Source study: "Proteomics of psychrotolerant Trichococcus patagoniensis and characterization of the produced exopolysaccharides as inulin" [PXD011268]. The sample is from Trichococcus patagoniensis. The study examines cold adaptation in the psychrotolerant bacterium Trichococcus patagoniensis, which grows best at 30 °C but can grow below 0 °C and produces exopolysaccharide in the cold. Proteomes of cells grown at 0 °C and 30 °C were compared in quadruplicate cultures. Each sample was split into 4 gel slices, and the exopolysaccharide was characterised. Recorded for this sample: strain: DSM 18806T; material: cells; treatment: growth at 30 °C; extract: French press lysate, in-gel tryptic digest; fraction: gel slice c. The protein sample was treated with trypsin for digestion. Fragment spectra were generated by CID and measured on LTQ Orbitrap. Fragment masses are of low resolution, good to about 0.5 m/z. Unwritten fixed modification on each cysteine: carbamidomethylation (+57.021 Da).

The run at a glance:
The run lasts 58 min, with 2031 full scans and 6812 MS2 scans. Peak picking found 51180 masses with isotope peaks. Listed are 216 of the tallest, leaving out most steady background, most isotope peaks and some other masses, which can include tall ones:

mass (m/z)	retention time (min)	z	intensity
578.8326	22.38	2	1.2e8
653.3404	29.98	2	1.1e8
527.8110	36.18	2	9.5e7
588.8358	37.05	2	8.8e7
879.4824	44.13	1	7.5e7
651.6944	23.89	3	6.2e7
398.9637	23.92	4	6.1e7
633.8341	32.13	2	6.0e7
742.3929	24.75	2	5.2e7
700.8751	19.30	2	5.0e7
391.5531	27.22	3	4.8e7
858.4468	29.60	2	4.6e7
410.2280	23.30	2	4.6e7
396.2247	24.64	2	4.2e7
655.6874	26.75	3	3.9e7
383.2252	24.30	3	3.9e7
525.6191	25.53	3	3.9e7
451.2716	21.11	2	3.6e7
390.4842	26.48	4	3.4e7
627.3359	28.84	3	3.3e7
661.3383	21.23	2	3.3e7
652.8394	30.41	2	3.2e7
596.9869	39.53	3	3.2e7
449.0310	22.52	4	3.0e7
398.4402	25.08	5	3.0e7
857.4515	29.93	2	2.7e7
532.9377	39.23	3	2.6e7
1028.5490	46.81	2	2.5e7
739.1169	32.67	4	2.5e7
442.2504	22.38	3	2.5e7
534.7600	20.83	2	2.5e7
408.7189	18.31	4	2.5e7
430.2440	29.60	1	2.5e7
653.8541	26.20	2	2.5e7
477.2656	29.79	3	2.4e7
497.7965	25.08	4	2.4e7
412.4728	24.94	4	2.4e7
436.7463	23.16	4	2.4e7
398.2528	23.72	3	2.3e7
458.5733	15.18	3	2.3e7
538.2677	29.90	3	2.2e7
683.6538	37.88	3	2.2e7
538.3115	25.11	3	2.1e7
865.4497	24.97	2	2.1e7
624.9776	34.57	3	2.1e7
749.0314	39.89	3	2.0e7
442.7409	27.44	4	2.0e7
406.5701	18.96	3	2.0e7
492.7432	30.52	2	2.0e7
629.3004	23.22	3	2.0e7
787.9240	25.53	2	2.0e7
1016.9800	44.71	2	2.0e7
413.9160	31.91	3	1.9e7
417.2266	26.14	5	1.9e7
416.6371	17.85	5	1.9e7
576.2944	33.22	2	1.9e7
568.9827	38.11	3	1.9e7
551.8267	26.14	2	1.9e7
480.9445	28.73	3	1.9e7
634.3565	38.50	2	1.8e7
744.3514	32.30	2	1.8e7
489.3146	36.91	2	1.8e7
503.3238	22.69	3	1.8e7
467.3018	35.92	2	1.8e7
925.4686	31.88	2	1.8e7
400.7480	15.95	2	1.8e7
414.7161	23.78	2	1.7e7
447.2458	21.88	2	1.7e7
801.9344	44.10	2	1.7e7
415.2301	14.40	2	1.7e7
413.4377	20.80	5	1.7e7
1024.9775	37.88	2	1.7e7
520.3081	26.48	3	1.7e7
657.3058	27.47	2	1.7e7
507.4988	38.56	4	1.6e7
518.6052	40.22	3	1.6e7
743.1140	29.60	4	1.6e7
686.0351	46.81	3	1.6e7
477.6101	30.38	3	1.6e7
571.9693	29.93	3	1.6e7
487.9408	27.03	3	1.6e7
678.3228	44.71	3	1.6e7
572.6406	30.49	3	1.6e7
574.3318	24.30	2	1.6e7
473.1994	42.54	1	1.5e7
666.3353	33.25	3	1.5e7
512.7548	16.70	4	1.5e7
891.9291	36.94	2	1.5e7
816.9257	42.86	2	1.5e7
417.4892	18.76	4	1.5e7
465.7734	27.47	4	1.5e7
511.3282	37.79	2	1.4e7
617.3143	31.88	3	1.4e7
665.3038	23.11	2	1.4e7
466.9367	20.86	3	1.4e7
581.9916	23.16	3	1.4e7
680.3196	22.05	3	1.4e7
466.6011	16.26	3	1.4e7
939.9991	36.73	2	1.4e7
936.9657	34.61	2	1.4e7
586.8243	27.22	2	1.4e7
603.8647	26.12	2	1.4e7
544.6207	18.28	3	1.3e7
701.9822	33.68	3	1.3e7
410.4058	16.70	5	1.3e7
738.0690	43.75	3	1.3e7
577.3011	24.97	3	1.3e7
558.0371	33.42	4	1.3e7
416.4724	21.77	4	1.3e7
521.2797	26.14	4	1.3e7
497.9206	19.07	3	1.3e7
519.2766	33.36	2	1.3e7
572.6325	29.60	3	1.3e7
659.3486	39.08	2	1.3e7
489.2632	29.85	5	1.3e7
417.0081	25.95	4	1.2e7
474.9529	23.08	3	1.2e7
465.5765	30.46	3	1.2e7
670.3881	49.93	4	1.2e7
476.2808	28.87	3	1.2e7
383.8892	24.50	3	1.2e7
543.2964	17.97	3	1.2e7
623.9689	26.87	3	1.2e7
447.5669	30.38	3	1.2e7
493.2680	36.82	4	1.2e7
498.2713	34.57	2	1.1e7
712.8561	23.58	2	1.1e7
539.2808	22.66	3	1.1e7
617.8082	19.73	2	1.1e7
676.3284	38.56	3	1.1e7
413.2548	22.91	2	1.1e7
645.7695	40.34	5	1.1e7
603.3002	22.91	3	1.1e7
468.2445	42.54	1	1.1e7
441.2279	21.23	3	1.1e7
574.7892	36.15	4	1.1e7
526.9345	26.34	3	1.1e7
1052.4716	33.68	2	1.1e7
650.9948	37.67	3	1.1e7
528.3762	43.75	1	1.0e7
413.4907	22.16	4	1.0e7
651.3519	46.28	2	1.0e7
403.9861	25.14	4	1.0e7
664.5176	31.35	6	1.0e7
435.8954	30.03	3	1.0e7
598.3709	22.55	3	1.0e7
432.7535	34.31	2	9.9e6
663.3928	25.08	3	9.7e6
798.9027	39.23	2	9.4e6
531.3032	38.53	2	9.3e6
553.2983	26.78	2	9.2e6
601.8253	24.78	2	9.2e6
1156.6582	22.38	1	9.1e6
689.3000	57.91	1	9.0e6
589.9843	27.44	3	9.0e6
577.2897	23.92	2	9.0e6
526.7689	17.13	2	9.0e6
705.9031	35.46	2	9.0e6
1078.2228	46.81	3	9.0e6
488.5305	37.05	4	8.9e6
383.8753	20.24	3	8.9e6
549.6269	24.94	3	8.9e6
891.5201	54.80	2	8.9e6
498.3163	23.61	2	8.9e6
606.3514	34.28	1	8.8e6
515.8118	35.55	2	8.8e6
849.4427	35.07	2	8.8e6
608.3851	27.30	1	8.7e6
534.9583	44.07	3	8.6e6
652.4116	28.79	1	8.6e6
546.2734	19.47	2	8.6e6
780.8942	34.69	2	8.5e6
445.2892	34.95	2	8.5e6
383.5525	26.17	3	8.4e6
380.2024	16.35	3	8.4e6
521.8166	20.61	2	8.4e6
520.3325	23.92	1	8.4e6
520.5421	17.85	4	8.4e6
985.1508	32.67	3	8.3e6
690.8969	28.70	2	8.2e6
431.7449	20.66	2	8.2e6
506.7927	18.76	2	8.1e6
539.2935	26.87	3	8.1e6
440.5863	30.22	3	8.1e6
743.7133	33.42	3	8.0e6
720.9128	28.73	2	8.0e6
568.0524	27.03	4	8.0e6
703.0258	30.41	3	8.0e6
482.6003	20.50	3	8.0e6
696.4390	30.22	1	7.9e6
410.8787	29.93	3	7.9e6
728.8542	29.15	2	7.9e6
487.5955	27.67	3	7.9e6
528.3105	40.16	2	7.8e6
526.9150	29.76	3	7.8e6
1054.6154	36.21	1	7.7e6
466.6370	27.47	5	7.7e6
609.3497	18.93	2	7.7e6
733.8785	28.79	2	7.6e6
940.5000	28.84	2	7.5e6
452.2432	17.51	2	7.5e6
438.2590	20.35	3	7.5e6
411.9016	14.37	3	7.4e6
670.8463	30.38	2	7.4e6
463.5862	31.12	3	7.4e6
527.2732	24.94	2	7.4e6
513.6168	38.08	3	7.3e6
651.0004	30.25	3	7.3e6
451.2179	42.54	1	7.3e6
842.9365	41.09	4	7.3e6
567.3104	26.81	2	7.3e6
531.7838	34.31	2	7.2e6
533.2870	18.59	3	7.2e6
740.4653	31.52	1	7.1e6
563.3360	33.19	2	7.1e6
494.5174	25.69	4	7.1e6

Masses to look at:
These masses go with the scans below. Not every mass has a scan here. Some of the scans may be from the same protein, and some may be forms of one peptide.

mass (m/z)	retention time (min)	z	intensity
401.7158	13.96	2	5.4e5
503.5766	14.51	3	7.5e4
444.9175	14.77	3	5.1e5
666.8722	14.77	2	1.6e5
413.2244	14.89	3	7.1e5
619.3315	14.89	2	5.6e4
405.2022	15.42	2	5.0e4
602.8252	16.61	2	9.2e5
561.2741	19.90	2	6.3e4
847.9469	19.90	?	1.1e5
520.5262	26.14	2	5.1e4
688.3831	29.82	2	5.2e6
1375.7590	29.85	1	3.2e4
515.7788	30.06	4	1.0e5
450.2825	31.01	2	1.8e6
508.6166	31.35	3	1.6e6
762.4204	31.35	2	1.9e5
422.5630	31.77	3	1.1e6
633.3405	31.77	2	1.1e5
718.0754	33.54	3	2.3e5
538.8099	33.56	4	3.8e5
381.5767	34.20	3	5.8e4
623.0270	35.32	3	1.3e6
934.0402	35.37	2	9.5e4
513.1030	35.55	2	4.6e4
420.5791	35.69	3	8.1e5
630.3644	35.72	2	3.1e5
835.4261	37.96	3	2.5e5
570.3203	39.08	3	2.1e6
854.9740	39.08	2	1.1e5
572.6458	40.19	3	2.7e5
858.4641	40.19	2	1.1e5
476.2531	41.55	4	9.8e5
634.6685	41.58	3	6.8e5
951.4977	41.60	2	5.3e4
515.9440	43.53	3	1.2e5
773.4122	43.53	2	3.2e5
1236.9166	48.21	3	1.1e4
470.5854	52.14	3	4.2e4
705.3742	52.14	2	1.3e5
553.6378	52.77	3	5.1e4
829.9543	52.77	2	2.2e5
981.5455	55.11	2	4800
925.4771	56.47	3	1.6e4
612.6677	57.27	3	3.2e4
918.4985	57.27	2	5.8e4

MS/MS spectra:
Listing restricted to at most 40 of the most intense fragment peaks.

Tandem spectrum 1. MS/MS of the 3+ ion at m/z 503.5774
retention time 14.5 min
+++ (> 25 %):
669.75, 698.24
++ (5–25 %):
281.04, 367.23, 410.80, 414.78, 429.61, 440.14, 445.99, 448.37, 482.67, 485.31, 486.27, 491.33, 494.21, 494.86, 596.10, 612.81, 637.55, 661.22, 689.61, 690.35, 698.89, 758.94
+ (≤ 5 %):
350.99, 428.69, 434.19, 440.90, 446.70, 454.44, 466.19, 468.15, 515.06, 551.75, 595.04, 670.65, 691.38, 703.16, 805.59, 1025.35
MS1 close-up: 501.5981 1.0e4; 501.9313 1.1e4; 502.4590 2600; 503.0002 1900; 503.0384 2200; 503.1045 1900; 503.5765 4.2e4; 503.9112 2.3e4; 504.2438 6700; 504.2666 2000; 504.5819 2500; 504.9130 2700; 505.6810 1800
Best match: IGNTNHLYSSAM[Oxidation]GK
Probability correct: 0.99
Also possible: none in contention
Protein: IclR family transcriptional regulator (C8U37_10587, A0A2T5IN09)
Peak annotations: 350.99: y3 +M[Oxidation]GK, 596.10: y6 +SSA, 612.81: y11(2+), 669.75: y12(2+) +N, 698.24: y13(2+) +G, 448.37: b8-18(2+), 661.22: y12-17(2+) or y12-18(2+), 689.61: y13-18(2+) or y13-17(2+)

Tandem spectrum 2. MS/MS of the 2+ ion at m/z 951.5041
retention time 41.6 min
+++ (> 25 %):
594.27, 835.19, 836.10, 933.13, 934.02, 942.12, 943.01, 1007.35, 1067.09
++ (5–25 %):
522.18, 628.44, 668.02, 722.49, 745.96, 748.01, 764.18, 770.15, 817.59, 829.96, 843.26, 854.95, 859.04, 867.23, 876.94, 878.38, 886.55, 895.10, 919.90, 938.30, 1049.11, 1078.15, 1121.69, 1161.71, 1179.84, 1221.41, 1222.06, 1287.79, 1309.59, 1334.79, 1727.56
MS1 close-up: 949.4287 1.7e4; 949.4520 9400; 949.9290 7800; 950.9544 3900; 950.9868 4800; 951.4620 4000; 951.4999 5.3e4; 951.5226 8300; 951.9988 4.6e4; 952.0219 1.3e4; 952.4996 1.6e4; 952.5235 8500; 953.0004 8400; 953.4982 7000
Best match: ESFGFLTLGDLKPGQHR
Probability correct: 0.99
Also possible: none in contention
Protein: Pseudouridine synthase (C8U37_10762, A0A2T5ILJ4)
Peak annotations: 594.27: y5, 835.19: y7 +LK, 1007.35: y9 +GD, 1221.41: y11 +TL, 1334.79: y12 +L, 668.02: y12(2+), 770.15: y14(2+) +GF, 843.26: y15(2+) +F, 895.10: b8, 1067.09: b10 +GD, 1727.56: b16, 764.18: b7-18, 867.23: a8, 942.12: precursor-18(2+), 836.10: y7 M+1

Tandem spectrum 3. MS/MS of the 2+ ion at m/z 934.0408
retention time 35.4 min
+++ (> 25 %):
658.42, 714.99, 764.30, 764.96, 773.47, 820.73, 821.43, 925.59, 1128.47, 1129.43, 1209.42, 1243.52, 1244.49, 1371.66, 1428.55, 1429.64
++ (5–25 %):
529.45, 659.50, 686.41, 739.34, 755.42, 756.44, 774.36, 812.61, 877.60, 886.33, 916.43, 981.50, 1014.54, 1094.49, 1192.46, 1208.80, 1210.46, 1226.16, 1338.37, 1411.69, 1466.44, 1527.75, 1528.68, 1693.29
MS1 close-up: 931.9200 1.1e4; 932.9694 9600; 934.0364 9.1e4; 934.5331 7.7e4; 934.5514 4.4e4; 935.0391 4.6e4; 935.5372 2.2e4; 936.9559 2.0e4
Best match: LILVGKDNQIDEQILR
Probability correct: 0.99
Also possible: none in contention
Protein: V/A-type H+-transporting ATPase subunit C (C8U37_101252, A0A2T5IRG5)
Peak annotations: 529.45: y4, 658.42: y5 +E, 773.47: y6 +D, 886.33: y7 +I, 1014.54: y8 +Q, 1128.47: y9 +N, 1243.52: y10 +D, 1371.66: y11 +K, 686.41: y11(2+), 1428.55: y12 +G, 714.99: y12(2+), 1527.75: y13 +V, 764.30: y13(2+), 821.43: y14(2+) +L, 877.60: y15(2+) +I, 739.34: b7, 981.50: b9 +NQ, 1094.49: b10 +I, 1209.42: b11 +D, 1338.37: b12 +E, 1466.44: b13 +Q, 1411.69: y12-17, 1192.46: b11-17, 755.42: y13-18(2+) or y6-18, 659.50: y5 M+1, 774.36: y6 M+1, 1129.43: y9 M+1, 1210.46: b11 M+1, 1244.49: y10 M+1, 1429.64: y12 M+1

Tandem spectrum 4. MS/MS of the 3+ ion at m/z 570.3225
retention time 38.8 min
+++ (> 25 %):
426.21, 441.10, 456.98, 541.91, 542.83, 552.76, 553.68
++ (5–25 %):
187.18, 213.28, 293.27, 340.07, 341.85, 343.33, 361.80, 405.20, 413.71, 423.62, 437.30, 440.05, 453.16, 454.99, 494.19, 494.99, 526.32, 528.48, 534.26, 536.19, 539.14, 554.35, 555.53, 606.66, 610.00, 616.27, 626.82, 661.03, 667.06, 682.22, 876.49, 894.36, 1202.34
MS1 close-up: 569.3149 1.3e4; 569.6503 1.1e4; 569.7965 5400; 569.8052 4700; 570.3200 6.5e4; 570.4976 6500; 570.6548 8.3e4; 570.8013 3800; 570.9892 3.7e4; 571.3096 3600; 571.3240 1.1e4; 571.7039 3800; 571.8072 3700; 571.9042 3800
Best match: VTKPQGAFYLFPNVK
Probability correct: 0.90
Also possible: none in contention
Protein: Aminotransferase (C8U37_10782, A0A2T5ILL0)
Peak annotations: 456.98: y4, 441.10: y7(2+) +YLF, 426.21: b4, 554.35: b5 +Q, 682.22: b7 +GA, 341.85: b7(2+), 626.82: b11(2+), 536.19: b5-18, 526.32: a5

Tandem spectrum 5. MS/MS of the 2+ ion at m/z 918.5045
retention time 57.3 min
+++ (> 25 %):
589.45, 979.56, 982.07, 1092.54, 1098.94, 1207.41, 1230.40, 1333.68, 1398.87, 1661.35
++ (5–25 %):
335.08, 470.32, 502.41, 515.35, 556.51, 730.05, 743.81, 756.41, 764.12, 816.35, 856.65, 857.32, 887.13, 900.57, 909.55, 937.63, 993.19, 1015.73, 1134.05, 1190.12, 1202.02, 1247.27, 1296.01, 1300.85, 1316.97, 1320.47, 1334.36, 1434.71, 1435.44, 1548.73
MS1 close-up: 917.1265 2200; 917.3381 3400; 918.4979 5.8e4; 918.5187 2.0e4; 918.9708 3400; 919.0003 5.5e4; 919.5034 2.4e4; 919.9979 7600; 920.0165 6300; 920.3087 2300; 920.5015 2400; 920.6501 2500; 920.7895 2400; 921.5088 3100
Best match: MVDGIIDLYNLSTLIR
Probability correct: 0.99
Also possible: none in contention
Protein: V/A-type H+-transporting ATPase subunit C (C8U37_101252, A0A2T5IRG5)
Peak annotations: 589.45: y5, 816.35: y7 +NL, 979.56: y8 +Y, 1092.54: y9 +L, 1207.41: y10 +D, 1320.47: y11 +I, 857.32: b8, 1247.27: b11 +YNL, 1334.36: b12 +S, 1435.44: b13 +T, 1548.73: b14 +L, 1230.40: b11-17, 909.55: precursor-18(2+)

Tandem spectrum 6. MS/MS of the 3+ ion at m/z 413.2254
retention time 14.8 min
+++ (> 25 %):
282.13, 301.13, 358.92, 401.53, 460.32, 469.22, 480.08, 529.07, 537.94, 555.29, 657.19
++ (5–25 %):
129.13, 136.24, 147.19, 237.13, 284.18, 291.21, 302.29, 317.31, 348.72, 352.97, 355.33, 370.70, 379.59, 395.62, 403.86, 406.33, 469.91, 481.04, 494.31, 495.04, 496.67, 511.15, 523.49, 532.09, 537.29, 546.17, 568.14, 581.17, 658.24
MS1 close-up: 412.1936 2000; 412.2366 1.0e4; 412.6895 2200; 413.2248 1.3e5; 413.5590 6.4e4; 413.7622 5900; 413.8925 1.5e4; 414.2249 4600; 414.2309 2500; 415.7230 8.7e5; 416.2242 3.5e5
Best match: YHIDKTYVAK
Probability correct: 0.99
Also possible: none in contention
Protein: Pseudouridine synthase (C8U37_10762, A0A2T5ILJ4)
Peak annotations: 480.08: y4, 581.17: y5 +T, 291.21: y5(2+), 355.33: y6(2+) +K, 469.22: y8(2+) +ID, 537.94: y9(2+) +H, 301.13: b2 +YH, 529.07: b4 +ID, 657.19: b5 +K, 379.59: b6(2+) +T, 546.17: b9(2+) +YVA, 370.70: b6-18(2+), 537.29: b9-18(2+), 481.04: y4 M+1, 658.24: b5 M+1

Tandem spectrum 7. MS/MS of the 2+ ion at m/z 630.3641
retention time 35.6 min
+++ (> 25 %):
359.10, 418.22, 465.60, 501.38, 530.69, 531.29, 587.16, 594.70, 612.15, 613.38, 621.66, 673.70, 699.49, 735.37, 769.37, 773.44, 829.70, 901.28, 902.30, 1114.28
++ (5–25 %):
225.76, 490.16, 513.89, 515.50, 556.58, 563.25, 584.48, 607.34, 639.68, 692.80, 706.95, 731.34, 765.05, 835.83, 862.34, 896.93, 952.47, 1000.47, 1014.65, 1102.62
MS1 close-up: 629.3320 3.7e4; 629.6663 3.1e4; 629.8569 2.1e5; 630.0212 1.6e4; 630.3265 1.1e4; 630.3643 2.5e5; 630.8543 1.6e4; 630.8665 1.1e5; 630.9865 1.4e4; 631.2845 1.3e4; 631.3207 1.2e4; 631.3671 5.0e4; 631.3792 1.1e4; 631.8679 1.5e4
Best match: ASSLKDALDVLK
Probability correct: 0.99
Also possible: none in contention
Protein: V/A-type H+-transporting ATPase subunit C (C8U37_101252, A0A2T5IRG5)
Peak annotations: 587.16: y5, 773.44: y7 +DA, 1014.65: y9 +LK, 594.70: y11(2+) +SS, 1000.47: b10, 769.37: b8-17, 359.10: y3 or b4, 901.28: y8 or b9

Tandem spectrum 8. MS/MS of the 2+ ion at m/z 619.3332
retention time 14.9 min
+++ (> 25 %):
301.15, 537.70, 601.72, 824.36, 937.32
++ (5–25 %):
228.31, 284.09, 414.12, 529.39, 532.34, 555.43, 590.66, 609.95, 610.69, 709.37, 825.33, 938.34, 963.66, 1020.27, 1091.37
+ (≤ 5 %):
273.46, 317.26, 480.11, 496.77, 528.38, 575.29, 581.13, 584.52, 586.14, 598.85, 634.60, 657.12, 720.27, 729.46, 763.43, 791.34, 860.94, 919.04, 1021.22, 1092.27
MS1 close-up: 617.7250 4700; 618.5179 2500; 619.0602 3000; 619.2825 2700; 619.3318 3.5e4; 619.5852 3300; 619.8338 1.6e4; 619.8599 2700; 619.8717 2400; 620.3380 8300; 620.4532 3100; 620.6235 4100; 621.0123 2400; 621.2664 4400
Same neutral mass as scan 6, in a different charge state and at about the same time. Shared peaks include scan 6's b2, b5, y4, y5 and y9(2+).
Best match: YHIDKTYVAK
Probability correct: 0.99
Also possible: none in contention
Protein: Pseudouridine synthase (C8U37_10762, A0A2T5ILJ4)
Peak annotations: 317.26: y3 +VAK, 480.11: y4 +Y, 581.13: y5 +T, 709.37: y6 +K, 824.36: y7 +D, 937.32: y8 +I, 537.70: y9(2+) +H, 301.15: b2 +YH, 414.12: b3 +I, 657.12: b5 +DK, 1020.27: b8 +TYV, 1091.37: b9 +A, 609.95: precursor-18(2+), 825.33: y7 M+1, 938.34: y8 M+1, 1021.22: b8 M+1, 1092.27: b9 M+1

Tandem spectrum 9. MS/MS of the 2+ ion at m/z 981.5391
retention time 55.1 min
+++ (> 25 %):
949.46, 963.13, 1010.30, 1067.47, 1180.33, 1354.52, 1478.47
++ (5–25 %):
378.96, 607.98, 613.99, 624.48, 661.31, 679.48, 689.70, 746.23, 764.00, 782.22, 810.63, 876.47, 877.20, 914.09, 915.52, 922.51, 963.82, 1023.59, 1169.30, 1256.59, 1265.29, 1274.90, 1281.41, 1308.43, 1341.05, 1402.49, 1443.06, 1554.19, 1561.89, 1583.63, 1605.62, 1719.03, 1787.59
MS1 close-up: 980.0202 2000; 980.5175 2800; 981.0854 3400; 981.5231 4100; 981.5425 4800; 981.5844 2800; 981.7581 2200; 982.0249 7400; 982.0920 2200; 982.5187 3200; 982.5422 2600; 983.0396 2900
Best match: TLGVIGLGAIGAM[Oxidation]LANDGFR
Probability correct: 0.90
Also possible: none in contention
Protein: D-3-phosphoglycerate dehydrogenase (C8U37_105167, A0A2T5IN82)
Peak annotations: 378.96: y3 +GFR, 607.98: y5 +ND, 1010.30: y9, 1067.47: y10 +G, 1180.33: y11 +I, 1308.43: y13 +GA, 1478.47: y15 +GL, 782.22: b9, 1354.52: b15, 1583.63: b17 +ND, 1787.59: b19 +GF

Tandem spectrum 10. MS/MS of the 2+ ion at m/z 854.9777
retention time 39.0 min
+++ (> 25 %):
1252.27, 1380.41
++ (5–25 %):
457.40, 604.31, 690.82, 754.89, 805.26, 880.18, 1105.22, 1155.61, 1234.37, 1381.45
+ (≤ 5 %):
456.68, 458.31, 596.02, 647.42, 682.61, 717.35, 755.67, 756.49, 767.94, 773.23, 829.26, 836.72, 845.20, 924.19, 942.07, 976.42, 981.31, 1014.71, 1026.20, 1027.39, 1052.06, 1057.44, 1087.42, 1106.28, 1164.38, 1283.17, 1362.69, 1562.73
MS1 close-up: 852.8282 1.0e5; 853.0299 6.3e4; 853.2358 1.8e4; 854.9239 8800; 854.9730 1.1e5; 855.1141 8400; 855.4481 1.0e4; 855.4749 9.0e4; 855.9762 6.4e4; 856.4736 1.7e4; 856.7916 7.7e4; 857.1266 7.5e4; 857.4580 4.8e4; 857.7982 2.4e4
Best match: VTKPQGAFYLFPNVK
Probability correct: 0.99
Also possible: none in contention
Protein: Aminotransferase (C8U37_10782, A0A2T5ILL0)
Peak annotations: 604.31: y5, 717.35: y6 +L, 880.18: y7 +Y, 1027.39: y8 +F, 1155.61: y10 +GA, 1380.41: y12 +PQ, 690.82: y12(2+), 754.89: y13(2+) +K, 805.26: y14(2+) +T, 829.26: b8, 1105.22: b10 +YL, 1252.27: b11 +F, 1562.73: b14 +PNV, 1087.42: b10-18, 1234.37: b11-18, 1106.28: b10 M+1, 1381.45: y12 M+1

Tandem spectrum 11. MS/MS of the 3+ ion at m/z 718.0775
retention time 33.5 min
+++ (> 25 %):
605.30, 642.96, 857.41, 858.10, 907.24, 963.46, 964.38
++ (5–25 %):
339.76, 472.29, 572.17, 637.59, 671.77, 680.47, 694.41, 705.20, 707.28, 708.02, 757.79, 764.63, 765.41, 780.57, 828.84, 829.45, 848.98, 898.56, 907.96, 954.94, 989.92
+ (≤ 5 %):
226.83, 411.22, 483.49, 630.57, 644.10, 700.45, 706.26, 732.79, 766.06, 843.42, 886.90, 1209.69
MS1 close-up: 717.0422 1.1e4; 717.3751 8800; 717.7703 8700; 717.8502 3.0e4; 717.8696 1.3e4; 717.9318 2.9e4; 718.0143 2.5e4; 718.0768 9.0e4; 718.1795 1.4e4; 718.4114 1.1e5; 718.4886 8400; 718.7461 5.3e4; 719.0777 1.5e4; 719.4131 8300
Against scan 3, the neutral mass is about 285.14 Da heavier. The peaks in common include scan 3's b11. Shifted by that mass, divided by the ion's charge: scan 3's y11(2+) to 828.84 (y13(2+) here), y12(2+) to 857.41 (y14(2+) here), y13(2+) to 907.24 (y15(2+) here).
Best match: LILVGKDNQIDEQILRER
Probability correct: 0.90
Also possible: none in contention
Protein: V/A-type H+-transporting ATPase subunit C (C8U37_101252, A0A2T5IRG5)
Peak annotations: 707.28: y11(2+), 764.63: y12(2+) +D, 828.84: y13(2+) +K, 857.41: y14(2+) +G, 572.17: y14(3+), 907.24: y15(2+) +V, 963.46: y16(2+) +L, 642.96: y16(3+), 680.47: y17(3+) +I, 1209.69: b11, 989.92: b17(2+), 472.29: y7(2+) or y11(3+), 605.30: b11(2+) or y15(3+)

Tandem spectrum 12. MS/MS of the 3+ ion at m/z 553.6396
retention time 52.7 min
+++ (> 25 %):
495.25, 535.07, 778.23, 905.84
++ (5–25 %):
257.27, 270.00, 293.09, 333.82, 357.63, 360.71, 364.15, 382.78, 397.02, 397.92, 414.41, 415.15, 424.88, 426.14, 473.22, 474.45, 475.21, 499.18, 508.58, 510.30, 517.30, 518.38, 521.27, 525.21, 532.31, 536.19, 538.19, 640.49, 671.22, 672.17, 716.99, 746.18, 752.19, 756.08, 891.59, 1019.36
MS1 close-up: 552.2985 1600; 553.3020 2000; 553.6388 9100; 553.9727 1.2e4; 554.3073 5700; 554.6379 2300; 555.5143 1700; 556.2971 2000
Best match: FSGEDLEQLLIPIGK
Probability correct: 0.90
Also possible: none in contention
Protein: V/A-type H+-transporting ATPase subunit C (C8U37_101252, A0A2T5IRG5)
Peak annotations: 414.41: y4, 640.49: y6 +LI, 778.23: b7, 1019.36: b9 +QL, 672.17: b12(2+) +LIP, 510.30: b9(2+) or y5-17

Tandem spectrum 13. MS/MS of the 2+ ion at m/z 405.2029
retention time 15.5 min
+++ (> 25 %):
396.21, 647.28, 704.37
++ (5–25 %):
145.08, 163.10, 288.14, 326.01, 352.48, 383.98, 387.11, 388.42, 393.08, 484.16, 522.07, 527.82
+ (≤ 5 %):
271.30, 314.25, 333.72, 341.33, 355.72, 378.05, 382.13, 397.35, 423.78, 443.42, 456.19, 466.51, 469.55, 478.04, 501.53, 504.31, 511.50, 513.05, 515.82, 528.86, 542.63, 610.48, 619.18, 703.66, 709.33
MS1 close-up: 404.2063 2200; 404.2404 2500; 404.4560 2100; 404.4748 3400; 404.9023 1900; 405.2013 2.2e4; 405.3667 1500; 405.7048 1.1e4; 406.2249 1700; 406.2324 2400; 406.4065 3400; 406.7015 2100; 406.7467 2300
Best match: MRPVYGS
Probability correct: 0.95
Also possible: none in contention
Protein: V/A-type H+-transporting ATPase subunit C (C8U37_101252, A0A2T5IRG5)
Peak annotations: 163.10: y2 +GS, 326.01: y3 +Y, 522.07: y5 +PV, 288.14: b2 +MR, 484.16: b4 +PV, 647.28: b5 +Y, 704.37: b6 +G, 145.08: y2-18, 504.31: y5-18, 396.21: precursor-18(2+)

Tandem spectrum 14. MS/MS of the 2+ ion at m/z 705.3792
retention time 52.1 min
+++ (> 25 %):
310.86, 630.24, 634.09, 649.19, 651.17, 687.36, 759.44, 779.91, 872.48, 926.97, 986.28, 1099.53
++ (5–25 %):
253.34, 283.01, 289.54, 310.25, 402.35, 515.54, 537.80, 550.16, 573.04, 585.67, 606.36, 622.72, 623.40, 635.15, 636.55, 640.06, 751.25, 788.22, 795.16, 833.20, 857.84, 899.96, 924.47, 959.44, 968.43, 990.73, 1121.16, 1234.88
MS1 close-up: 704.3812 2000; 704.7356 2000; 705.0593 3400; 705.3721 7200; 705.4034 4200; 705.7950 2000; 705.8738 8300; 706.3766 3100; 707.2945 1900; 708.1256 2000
Best match: YFINIEDILNR
Probability correct: 0.99
Also possible: none in contention
Protein: D-3-phosphoglycerate dehydrogenase (C8U37_105167, A0A2T5IN82)
Peak annotations: 630.24: y5, 759.44: y6 +E, 872.48: y7 +I, 986.28: y8 +N, 1099.53: y9 +I, 550.16: y9(2+), 310.86: b2 +YF, 651.17: b5 +INI, 968.43: y8-18, 634.09: b5-17, 283.01: a2, 635.15: b5-17 M+1

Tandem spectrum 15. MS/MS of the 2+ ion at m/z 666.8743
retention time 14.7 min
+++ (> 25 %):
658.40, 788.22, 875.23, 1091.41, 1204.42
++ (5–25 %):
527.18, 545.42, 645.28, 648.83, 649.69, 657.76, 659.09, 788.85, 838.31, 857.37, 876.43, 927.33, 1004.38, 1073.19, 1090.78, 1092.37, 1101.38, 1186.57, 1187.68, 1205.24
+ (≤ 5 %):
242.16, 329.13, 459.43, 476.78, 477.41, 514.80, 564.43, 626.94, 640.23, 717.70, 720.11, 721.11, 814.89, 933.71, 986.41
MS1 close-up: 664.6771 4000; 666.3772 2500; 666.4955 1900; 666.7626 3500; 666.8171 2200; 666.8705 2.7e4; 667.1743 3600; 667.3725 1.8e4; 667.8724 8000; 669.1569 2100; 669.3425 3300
Best match: KISESPTLATSAK
Probability correct: 0.99
Also possible: none in contention
Protein: Aminotransferase (C8U37_10782, A0A2T5ILL0)
Peak annotations: 788.22: y8, 875.23: y9 +S, 1004.38: y10 +E, 1091.41: y11 +S, 1204.42: y12 +I, 242.16: b2 +KI, 329.13: b3 +S, 545.42: b5 +ES, 927.33: b9, 1186.57: b12 +TSA, 857.37: y9-18, 986.41: y10-18, 527.18: b5-18, 838.31: b8-18, 657.76: precursor-18(2+), 876.43: y9 M+1, 1092.37: y11 M+1, 1187.68: b12 M+1, 1205.24: y12 M+1

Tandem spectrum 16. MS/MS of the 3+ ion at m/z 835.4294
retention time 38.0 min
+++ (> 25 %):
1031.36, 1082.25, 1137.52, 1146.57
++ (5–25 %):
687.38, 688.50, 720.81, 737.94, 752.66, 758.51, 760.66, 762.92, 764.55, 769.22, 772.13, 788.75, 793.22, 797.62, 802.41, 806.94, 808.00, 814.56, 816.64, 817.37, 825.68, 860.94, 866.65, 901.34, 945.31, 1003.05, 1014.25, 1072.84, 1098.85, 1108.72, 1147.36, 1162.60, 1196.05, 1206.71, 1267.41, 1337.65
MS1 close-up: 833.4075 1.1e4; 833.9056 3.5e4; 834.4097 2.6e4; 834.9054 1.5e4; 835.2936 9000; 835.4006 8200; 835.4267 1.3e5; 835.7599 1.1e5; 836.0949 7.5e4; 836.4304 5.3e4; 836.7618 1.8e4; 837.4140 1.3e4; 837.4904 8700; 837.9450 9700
Best match: LVETGDGNDEHPILIEGVQEAIR
Probability correct: 0.99
Also possible: none in contention
Protein: V/A-type H+-transporting ATPase subunit C (C8U37_101252, A0A2T5IRG5)
Peak annotations: 772.13: y7, 1337.65: y12, 737.94: y13(2+) +H, 1003.05: y18(2+), 1031.36: y19(2+) +G, 1082.25: y20(2+) +T, 1146.57: y21(2+) +E, 1196.05: y22(2+) +V, 1108.72: b21(2+), 1137.52: y21-18(2+), 769.22: b8-17, 802.41: b15(2+) or y14(2+), 901.34: y8 or b9, 945.31: y17(2+) or b18(2+)

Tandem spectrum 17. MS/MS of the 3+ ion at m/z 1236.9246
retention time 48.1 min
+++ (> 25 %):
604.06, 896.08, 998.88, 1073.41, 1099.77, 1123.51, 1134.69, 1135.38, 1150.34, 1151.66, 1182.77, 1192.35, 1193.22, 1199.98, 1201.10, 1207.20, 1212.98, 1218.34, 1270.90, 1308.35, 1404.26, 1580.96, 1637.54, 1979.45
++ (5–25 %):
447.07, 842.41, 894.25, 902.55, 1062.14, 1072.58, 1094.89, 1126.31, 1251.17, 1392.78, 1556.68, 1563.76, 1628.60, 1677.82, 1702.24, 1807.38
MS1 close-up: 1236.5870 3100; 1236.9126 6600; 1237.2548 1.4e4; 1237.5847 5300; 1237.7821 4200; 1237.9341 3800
Best match: M[Oxidation]IELSSHSTSNPAGPSQYGALAALTGPQDFVEEMR with an M+1 precursor
Probability correct: 0.20
Also possible: M[Oxidation]IELSSHSTSN[Deamidated]PAGPSQYGALAALTGPQDFVEEMR, probability 0.15; M[Oxidation]IELSSHSTSNPAGPSQ[Deamidated]YGALAALTGPQDFVEEMR, probability 0.10; other, probability 0.55
Protein: Aminotransferase (C8U37_10782, A0A2T5ILL0), if the peptide is right
Peak annotations under the best match: 1150.34: y9, 1207.20: y10 +G, 604.06: y10(2+), 1308.35: y11 +T, 902.55: y17(2+), 1404.26: y27(2+), 1073.41: b21(2+), 1251.17: b25(2+), 1637.54: b32(2+), 1702.24: b33(2+) +E, 894.25: y17-17(2+) or y17-18(2+), 1563.76: y14 or b31-18(2+), 1628.60: b32-17(2+) or b32-18(2+)

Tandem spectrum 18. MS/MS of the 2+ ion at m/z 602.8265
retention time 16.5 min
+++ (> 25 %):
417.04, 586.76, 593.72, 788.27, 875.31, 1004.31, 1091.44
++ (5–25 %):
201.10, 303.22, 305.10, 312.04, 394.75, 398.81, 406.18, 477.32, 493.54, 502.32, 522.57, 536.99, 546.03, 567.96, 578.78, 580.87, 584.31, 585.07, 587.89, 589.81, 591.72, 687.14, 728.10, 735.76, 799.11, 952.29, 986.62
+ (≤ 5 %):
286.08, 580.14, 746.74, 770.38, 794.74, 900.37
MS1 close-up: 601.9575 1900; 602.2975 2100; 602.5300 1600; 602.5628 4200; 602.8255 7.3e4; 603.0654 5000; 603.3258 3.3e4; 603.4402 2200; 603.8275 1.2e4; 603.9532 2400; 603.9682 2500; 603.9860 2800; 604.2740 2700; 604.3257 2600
Relative to scan 15, the neutral mass is about 128.10 Da lighter. Shared peaks include that scan's y8, y9, y10 and y11. Shifted by that mass: scan 15's b5 to 417.04 (b4 here), b9 to 799.11 (b8 here).
Best match: ISESPTLATSAK
Probability correct: 0.99
Also possible: none in contention
Protein: Aminotransferase (C8U37_10782, A0A2T5ILL0)
Peak annotations: 305.10: y3 +SAK, 406.18: y4 +T, 477.32: y5 +A, 788.27: y8 +PTL, 394.75: y8(2+), 875.31: y9 +S, 1004.31: y10 +E, 1091.44: y11 +S, 417.04: b4, 728.10: b7 +PTL, 799.11: b8 +A, 900.37: b9 +T, 770.38: y8-18, 312.04: b3-18, 593.72: precursor-18(2+)

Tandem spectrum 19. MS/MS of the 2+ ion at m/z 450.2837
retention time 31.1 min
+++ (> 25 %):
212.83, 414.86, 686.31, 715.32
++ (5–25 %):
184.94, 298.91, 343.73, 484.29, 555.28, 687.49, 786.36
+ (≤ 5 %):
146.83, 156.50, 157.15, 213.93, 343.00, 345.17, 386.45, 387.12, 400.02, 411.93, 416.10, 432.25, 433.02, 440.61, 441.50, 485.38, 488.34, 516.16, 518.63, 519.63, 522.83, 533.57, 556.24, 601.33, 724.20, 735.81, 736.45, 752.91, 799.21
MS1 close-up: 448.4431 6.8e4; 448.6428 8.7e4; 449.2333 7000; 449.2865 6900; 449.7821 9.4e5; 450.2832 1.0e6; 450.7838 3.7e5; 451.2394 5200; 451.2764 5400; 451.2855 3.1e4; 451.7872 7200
Best match: LANLDIIK
Probability correct: 0.90
Also possible: none in contention
Protein: IclR family transcriptional regulator (C8U37_10587, A0A2T5IN09)
Peak annotations: 488.34: y4, 601.33: y5 +L, 715.32: y6 +N, 786.36: y7 +A, 184.94: b2 +LA, 298.91: b3 +N, 157.15: a2

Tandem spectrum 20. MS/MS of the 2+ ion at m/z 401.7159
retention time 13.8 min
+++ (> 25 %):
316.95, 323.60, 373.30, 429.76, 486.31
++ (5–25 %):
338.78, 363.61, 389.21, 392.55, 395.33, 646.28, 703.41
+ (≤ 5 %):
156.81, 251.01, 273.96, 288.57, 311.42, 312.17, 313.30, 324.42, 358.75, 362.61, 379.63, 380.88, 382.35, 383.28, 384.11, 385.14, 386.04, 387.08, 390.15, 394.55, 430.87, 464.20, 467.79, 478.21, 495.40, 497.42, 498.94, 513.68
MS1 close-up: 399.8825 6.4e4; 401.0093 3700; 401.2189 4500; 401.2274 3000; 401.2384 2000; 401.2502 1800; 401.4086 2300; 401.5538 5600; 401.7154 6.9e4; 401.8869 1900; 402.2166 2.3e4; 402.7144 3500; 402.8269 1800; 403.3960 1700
Best match: VGCIPTR
Probability correct: 0.98
Also possible: none in contention
Protein: Pseudouridine synthase (C8U37_10762, A0A2T5ILJ4)
Peak annotations: 373.30: y3 +PTR, 486.31: y4 +I, 646.28: y5 +C, 323.60: y5(2+), 703.41: y6 +G, 316.95: b3 +VGC, 392.55: precursor-18(2+)

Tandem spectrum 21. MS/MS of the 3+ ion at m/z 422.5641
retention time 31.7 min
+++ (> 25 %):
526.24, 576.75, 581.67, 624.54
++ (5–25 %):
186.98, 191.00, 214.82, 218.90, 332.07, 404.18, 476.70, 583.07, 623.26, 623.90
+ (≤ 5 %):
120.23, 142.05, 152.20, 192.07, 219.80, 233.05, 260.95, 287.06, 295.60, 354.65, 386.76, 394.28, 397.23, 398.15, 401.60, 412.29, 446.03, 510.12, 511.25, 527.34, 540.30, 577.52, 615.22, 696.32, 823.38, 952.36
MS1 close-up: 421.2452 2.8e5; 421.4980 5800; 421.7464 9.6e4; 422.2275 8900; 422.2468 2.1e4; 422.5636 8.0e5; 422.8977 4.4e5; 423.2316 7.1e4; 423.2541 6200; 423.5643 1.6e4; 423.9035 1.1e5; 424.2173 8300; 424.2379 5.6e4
Best match: LTVEDLEKYR
Probability correct: 0.99
Also possible: none in contention
Protein: Aminotransferase (C8U37_10782, A0A2T5ILL0)
Peak annotations: 354.65: y5(2+), 823.38: y6 +D, 412.29: y6(2+), 476.70: y7(2+) +E, 526.24: y8(2+) +V, 576.75: y9(2+) +T, 214.82: b2 +LT, 540.30: b5-18

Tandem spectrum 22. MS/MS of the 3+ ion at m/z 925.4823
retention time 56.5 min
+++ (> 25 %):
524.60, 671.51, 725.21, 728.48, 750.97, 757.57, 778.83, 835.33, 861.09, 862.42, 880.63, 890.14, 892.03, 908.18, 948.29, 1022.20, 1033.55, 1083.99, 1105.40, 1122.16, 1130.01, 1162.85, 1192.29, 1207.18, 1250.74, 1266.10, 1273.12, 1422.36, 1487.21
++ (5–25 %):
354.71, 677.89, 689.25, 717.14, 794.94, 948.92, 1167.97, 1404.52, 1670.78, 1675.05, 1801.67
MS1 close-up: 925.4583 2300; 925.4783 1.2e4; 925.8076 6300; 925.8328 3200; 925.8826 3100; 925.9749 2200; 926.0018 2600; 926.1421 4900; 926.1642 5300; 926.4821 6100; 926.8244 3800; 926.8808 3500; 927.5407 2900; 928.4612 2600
Best match: LDYDTTGLLLLTNDGEFANLLTHPK
Probability correct: 0.90
Also possible: none in contention
Protein: Pseudouridine synthase (C8U37_10762, A0A2T5ILJ4)
Peak annotations: 354.71: y6(2+), 671.51: y12(2+), 728.48: y13(2+) +N, 778.83: y14(2+) +T, 835.33: y15(2+) +L, 892.03: y16(2+) +L, 948.29: y17(2+) +L, 1033.55: y19(2+) +GL, 1083.99: y20(2+) +T, 1192.29: y22(2+) +DT, 1105.40: b10, 1266.10: b23(2+), 750.97: y21-18(3+), 717.14: b13(2+) or y20-18(3+)

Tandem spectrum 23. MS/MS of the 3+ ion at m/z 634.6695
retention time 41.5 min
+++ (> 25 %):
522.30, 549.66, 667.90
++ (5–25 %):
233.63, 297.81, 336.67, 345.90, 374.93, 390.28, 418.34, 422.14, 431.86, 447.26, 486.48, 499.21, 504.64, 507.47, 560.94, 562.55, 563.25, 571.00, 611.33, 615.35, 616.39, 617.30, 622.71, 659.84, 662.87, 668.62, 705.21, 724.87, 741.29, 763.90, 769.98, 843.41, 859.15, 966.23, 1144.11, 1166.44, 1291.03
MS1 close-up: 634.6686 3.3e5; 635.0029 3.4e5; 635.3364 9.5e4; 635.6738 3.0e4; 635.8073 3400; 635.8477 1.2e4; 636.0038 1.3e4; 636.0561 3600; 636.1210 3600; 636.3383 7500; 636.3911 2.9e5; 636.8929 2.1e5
The same neutral mass as scan 2, at another charge and at about the same time. The peaks in common include scan 2's y12(2+), y14(2+) and y15(2+).
Best match: ESFGFLTLGDLKPGQHR
Probability correct: 0.99
Also possible: none in contention
Protein: Pseudouridine synthase (C8U37_10762, A0A2T5ILJ4)
Peak annotations: 297.81: y5(2+), 418.34: y7(2+) +LK, 504.64: y9(2+) +GD, 336.67: y9(3+), 560.94: y10(2+) +L, 611.33: y11(2+) +T, 667.90: y12(2+) +L, 741.29: y13(2+) +F, 769.98: y14(2+) +G, 843.41: y15(2+) +F, 422.14: y3-18

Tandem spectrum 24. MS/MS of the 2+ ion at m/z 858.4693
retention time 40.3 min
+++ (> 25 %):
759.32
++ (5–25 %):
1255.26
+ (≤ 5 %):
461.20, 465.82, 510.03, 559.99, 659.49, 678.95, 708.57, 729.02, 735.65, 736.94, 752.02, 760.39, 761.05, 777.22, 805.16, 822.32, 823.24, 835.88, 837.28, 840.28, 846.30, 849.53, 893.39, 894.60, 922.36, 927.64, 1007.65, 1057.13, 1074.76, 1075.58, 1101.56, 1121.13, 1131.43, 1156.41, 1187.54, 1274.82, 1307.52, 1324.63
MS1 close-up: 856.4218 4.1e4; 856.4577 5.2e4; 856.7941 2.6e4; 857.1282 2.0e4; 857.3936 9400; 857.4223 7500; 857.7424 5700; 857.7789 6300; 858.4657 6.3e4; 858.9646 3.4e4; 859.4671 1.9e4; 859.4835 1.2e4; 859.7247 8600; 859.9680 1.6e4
Best match: VVPLGGWNAYVVSAQR
Probability correct: 0.99
Also possible: none in contention
Protein: Glutamyl aminopeptidase (C8U37_10145, A0A2T5IQW5)
Peak annotations: 461.20: y4, 559.99: y5 +V, 1307.52: y12, 759.32: y14(2+) +PL, 1156.41: b11

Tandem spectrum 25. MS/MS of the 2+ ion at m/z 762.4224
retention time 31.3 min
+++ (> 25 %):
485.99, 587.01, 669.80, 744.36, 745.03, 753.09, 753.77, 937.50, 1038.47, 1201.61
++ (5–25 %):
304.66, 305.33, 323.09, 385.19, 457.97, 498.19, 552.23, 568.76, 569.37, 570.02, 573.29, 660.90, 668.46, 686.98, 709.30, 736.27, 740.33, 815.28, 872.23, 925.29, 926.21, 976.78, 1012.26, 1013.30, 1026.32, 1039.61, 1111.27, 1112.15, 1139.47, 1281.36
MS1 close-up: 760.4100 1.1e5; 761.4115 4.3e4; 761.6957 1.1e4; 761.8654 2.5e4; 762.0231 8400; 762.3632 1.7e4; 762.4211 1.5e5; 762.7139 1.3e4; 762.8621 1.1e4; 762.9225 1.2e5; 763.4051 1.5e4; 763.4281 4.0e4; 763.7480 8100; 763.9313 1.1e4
Best match: ANHYTPTAGILPLR
Probability correct: 0.99
Also possible: none in contention
Protein: Aminotransferase (C8U37_10782, A0A2T5ILL0)
Peak annotations: 385.19: y3 +PLR, 498.19: y4 +L, 668.46: y6 +GI, 937.50: y9 +PTA, 1038.47: y10 +T, 1201.61: y11 +Y, 669.80: y12(2+) +H, 323.09: b3 +ANH, 485.99: b4 +Y, 587.01: b5 +T, 1026.32: b10, 1139.47: b11 +L, 660.90: y12-18(2+), 570.02: b5-17, 457.97: a4, 753.77: precursor-18(2+), 1039.61: y10 M+1

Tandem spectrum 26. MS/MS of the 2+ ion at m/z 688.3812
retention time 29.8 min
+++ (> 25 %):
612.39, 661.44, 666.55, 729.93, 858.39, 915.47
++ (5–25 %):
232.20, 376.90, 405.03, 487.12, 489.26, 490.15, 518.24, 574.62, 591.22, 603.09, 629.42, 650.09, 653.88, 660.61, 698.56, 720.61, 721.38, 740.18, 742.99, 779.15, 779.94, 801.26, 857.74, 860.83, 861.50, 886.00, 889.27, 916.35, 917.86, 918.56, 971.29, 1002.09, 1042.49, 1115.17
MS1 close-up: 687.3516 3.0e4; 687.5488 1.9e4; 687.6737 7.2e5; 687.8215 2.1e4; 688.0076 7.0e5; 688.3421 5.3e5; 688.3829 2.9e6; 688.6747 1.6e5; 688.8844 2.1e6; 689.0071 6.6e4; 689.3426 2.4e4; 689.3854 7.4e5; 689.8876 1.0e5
Best match: IGYAIGNAEIINK
Probability correct: 0.90
Also possible: none in contention
Protein: Aminotransferase (C8U37_10782, A0A2T5ILL0)
Peak annotations: 487.12: y4, 801.26: y7 +NAE, 858.39: y8 +G, 971.29: y9 +I, 1042.49: y10 +A, 603.09: y11(2+) +Y, 405.03: b4, 518.24: b5 +I, 889.27: b9, 376.90: a4, 490.15: a5

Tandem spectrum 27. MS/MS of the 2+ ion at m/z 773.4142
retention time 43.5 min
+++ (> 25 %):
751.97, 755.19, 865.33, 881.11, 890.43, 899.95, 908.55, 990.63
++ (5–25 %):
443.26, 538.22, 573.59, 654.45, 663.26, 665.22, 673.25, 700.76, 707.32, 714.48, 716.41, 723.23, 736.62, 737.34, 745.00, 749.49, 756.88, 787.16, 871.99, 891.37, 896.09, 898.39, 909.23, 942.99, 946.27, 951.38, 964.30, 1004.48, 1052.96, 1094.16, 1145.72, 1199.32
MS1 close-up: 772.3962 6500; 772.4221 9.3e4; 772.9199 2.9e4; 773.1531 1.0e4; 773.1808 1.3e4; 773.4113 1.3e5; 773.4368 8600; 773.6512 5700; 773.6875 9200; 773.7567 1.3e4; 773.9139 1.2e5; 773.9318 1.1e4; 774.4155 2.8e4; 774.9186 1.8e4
Best match: GFLYTVLSSSGSISK
Probability correct: 0.90
Also possible: none in contention
Protein: V/A-type H+-transporting ATPase subunit C (C8U37_101252, A0A2T5IRG5)
Peak annotations: 665.22: y7, 751.97: y8 +S, 865.33: y9 +L, 964.30: y10 +V, 881.11: b8, 1199.32: b12, 946.27: y10-18, 663.26: b6-18

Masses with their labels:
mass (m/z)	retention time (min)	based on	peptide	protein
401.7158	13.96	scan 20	VGCIPTR	Pseudouridine synthase (A0A2T5ILJ4)
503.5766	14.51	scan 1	IGNTNHLYSSAM[Oxidation]GK	IclR family transcriptional regulator (A0A2T5IN09)
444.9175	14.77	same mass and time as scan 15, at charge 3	KISESPTLATSAK	Aminotransferase (A0A2T5ILL0)
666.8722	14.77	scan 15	KISESPTLATSAK	Aminotransferase (A0A2T5ILL0)
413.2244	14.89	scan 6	YHIDKTYVAK	Pseudouridine synthase (A0A2T5ILJ4)
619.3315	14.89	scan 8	YHIDKTYVAK	Pseudouridine synthase (A0A2T5ILJ4)
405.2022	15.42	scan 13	MRPVYGS	V/A-type H+-transporting ATPase subunit C (A0A2T5IRG5)
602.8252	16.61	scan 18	ISESPTLATSAK	Aminotransferase (A0A2T5ILL0)
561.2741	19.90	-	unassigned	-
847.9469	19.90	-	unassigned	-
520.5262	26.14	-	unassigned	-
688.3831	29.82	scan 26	IGYAIGNAEIINK	Aminotransferase (A0A2T5ILL0)
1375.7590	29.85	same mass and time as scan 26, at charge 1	IGYAIGNAEIINK	Aminotransferase (A0A2T5ILL0)
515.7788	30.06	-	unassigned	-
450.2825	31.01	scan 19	LANLDIIK	IclR family transcriptional regulator (A0A2T5IN09)
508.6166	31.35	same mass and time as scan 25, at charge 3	ANHYTPTAGILPLR	Aminotransferase (A0A2T5ILL0)
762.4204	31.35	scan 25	ANHYTPTAGILPLR	Aminotransferase (A0A2T5ILL0)
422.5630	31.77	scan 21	LTVEDLEKYR	Aminotransferase (A0A2T5ILL0)
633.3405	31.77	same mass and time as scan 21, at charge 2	LTVEDLEKYR	Aminotransferase (A0A2T5ILL0)
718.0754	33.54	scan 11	LILVGKDNQIDEQILRER	V/A-type H+-transporting ATPase subunit C (A0A2T5IRG5)
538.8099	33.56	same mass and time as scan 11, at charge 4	LILVGKDNQIDEQILRER	V/A-type H+-transporting ATPase subunit C (A0A2T5IRG5)
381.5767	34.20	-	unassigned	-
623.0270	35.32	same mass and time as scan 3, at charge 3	LILVGKDNQIDEQILR	V/A-type H+-transporting ATPase subunit C (A0A2T5IRG5)
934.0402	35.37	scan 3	LILVGKDNQIDEQILR	V/A-type H+-transporting ATPase subunit C (A0A2T5IRG5)
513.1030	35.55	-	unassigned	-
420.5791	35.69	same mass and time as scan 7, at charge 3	ASSLKDALDVLK	V/A-type H+-transporting ATPase subunit C (A0A2T5IRG5)
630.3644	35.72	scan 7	ASSLKDALDVLK	V/A-type H+-transporting ATPase subunit C (A0A2T5IRG5)
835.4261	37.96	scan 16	LVETGDGNDEHPILIEGVQEAIR	V/A-type H+-transporting ATPase subunit C (A0A2T5IRG5)
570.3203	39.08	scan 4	VTKPQGAFYLFPNVK	Aminotransferase (A0A2T5ILL0)
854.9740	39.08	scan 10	VTKPQGAFYLFPNVK	Aminotransferase (A0A2T5ILL0)
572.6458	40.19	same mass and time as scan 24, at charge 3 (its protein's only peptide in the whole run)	VVPLGGWNAYVVSAQR	Glutamyl aminopeptidase (A0A2T5IQW5) (rests on one peptide)
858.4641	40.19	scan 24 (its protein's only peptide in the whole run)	VVPLGGWNAYVVSAQR	Glutamyl aminopeptidase (A0A2T5IQW5) (rests on one peptide)
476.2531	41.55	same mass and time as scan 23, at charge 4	ESFGFLTLGDLKPGQHR	Pseudouridine synthase (A0A2T5ILJ4)
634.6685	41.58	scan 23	ESFGFLTLGDLKPGQHR	Pseudouridine synthase (A0A2T5ILJ4)
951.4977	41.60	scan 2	ESFGFLTLGDLKPGQHR	Pseudouridine synthase (A0A2T5ILJ4)
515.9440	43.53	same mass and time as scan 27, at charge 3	GFLYTVLSSSGSISK	V/A-type H+-transporting ATPase subunit C (A0A2T5IRG5)
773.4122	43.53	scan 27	GFLYTVLSSSGSISK	V/A-type H+-transporting ATPase subunit C (A0A2T5IRG5)
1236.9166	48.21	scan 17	M[Oxidation]IELSSHSTSNPAGPSQYGALAALTGPQDFVEEMR with an M+1 precursor (only a guess)	Aminotransferase (A0A2T5ILL0), if the peptide is right
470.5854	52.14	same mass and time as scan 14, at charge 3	YFINIEDILNR	D-3-phosphoglycerate dehydrogenase (A0A2T5IN82)
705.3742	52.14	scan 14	YFINIEDILNR	D-3-phosphoglycerate dehydrogenase (A0A2T5IN82)
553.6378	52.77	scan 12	FSGEDLEQLLIPIGK	V/A-type H+-transporting ATPase subunit C (A0A2T5IRG5)
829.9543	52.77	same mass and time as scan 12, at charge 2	FSGEDLEQLLIPIGK	V/A-type H+-transporting ATPase subunit C (A0A2T5IRG5)
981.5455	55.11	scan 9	TLGVIGLGAIGAM[Oxidation]LANDGFR	D-3-phosphoglycerate dehydrogenase (A0A2T5IN82)
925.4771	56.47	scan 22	LDYDTTGLLLLTNDGEFANLLTHPK	Pseudouridine synthase (A0A2T5ILJ4)
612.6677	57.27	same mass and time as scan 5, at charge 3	MVDGIIDLYNLSTLIR	V/A-type H+-transporting ATPase subunit C (A0A2T5IRG5)
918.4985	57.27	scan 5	MVDGIIDLYNLSTLIR	V/A-type H+-transporting ATPase subunit C (A0A2T5IRG5)

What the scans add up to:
- Scans 1 and 19: 2 peptides of IclR family transcriptional regulator (C8U37_10587, A0A2T5IN09). These scans cover residues 81-88 and 134-147 of its 258 residues.
- Scans 2, 6, 8, 20, 22 and 23: 4 peptides of Pseudouridine synthase (C8U37_10762, A0A2T5ILJ4). These scans cover residues 100-141 and 206-222 of its 245 residues.
- Scans 3, 5, 7, 11, 12, 13, 16 and 27: 8 peptides of V/A-type H+-transporting ATPase subunit C (C8U37_101252, A0A2T5IRG5). These scans cover residues 32-43, 105-119, 128-150, 188-203, 212-226 and 311-335 of its 335 residues.
- Scans 4, 10, 15, 18, 21, 25 and 26: 6 peptides of Aminotransferase (C8U37_10782, A0A2T5ILL0). These scans cover residues 10-22, 62-75, 153-162, 248-260 and 317-331 of its 396 residues. Scan 17 may belong here too.
- Scans 9 and 14: 2 peptides of D-3-phosphoglycerate dehydrogenase (C8U37_105167, A0A2T5IN82). These scans cover residues 136-155 and 338-348 of its 389 residues.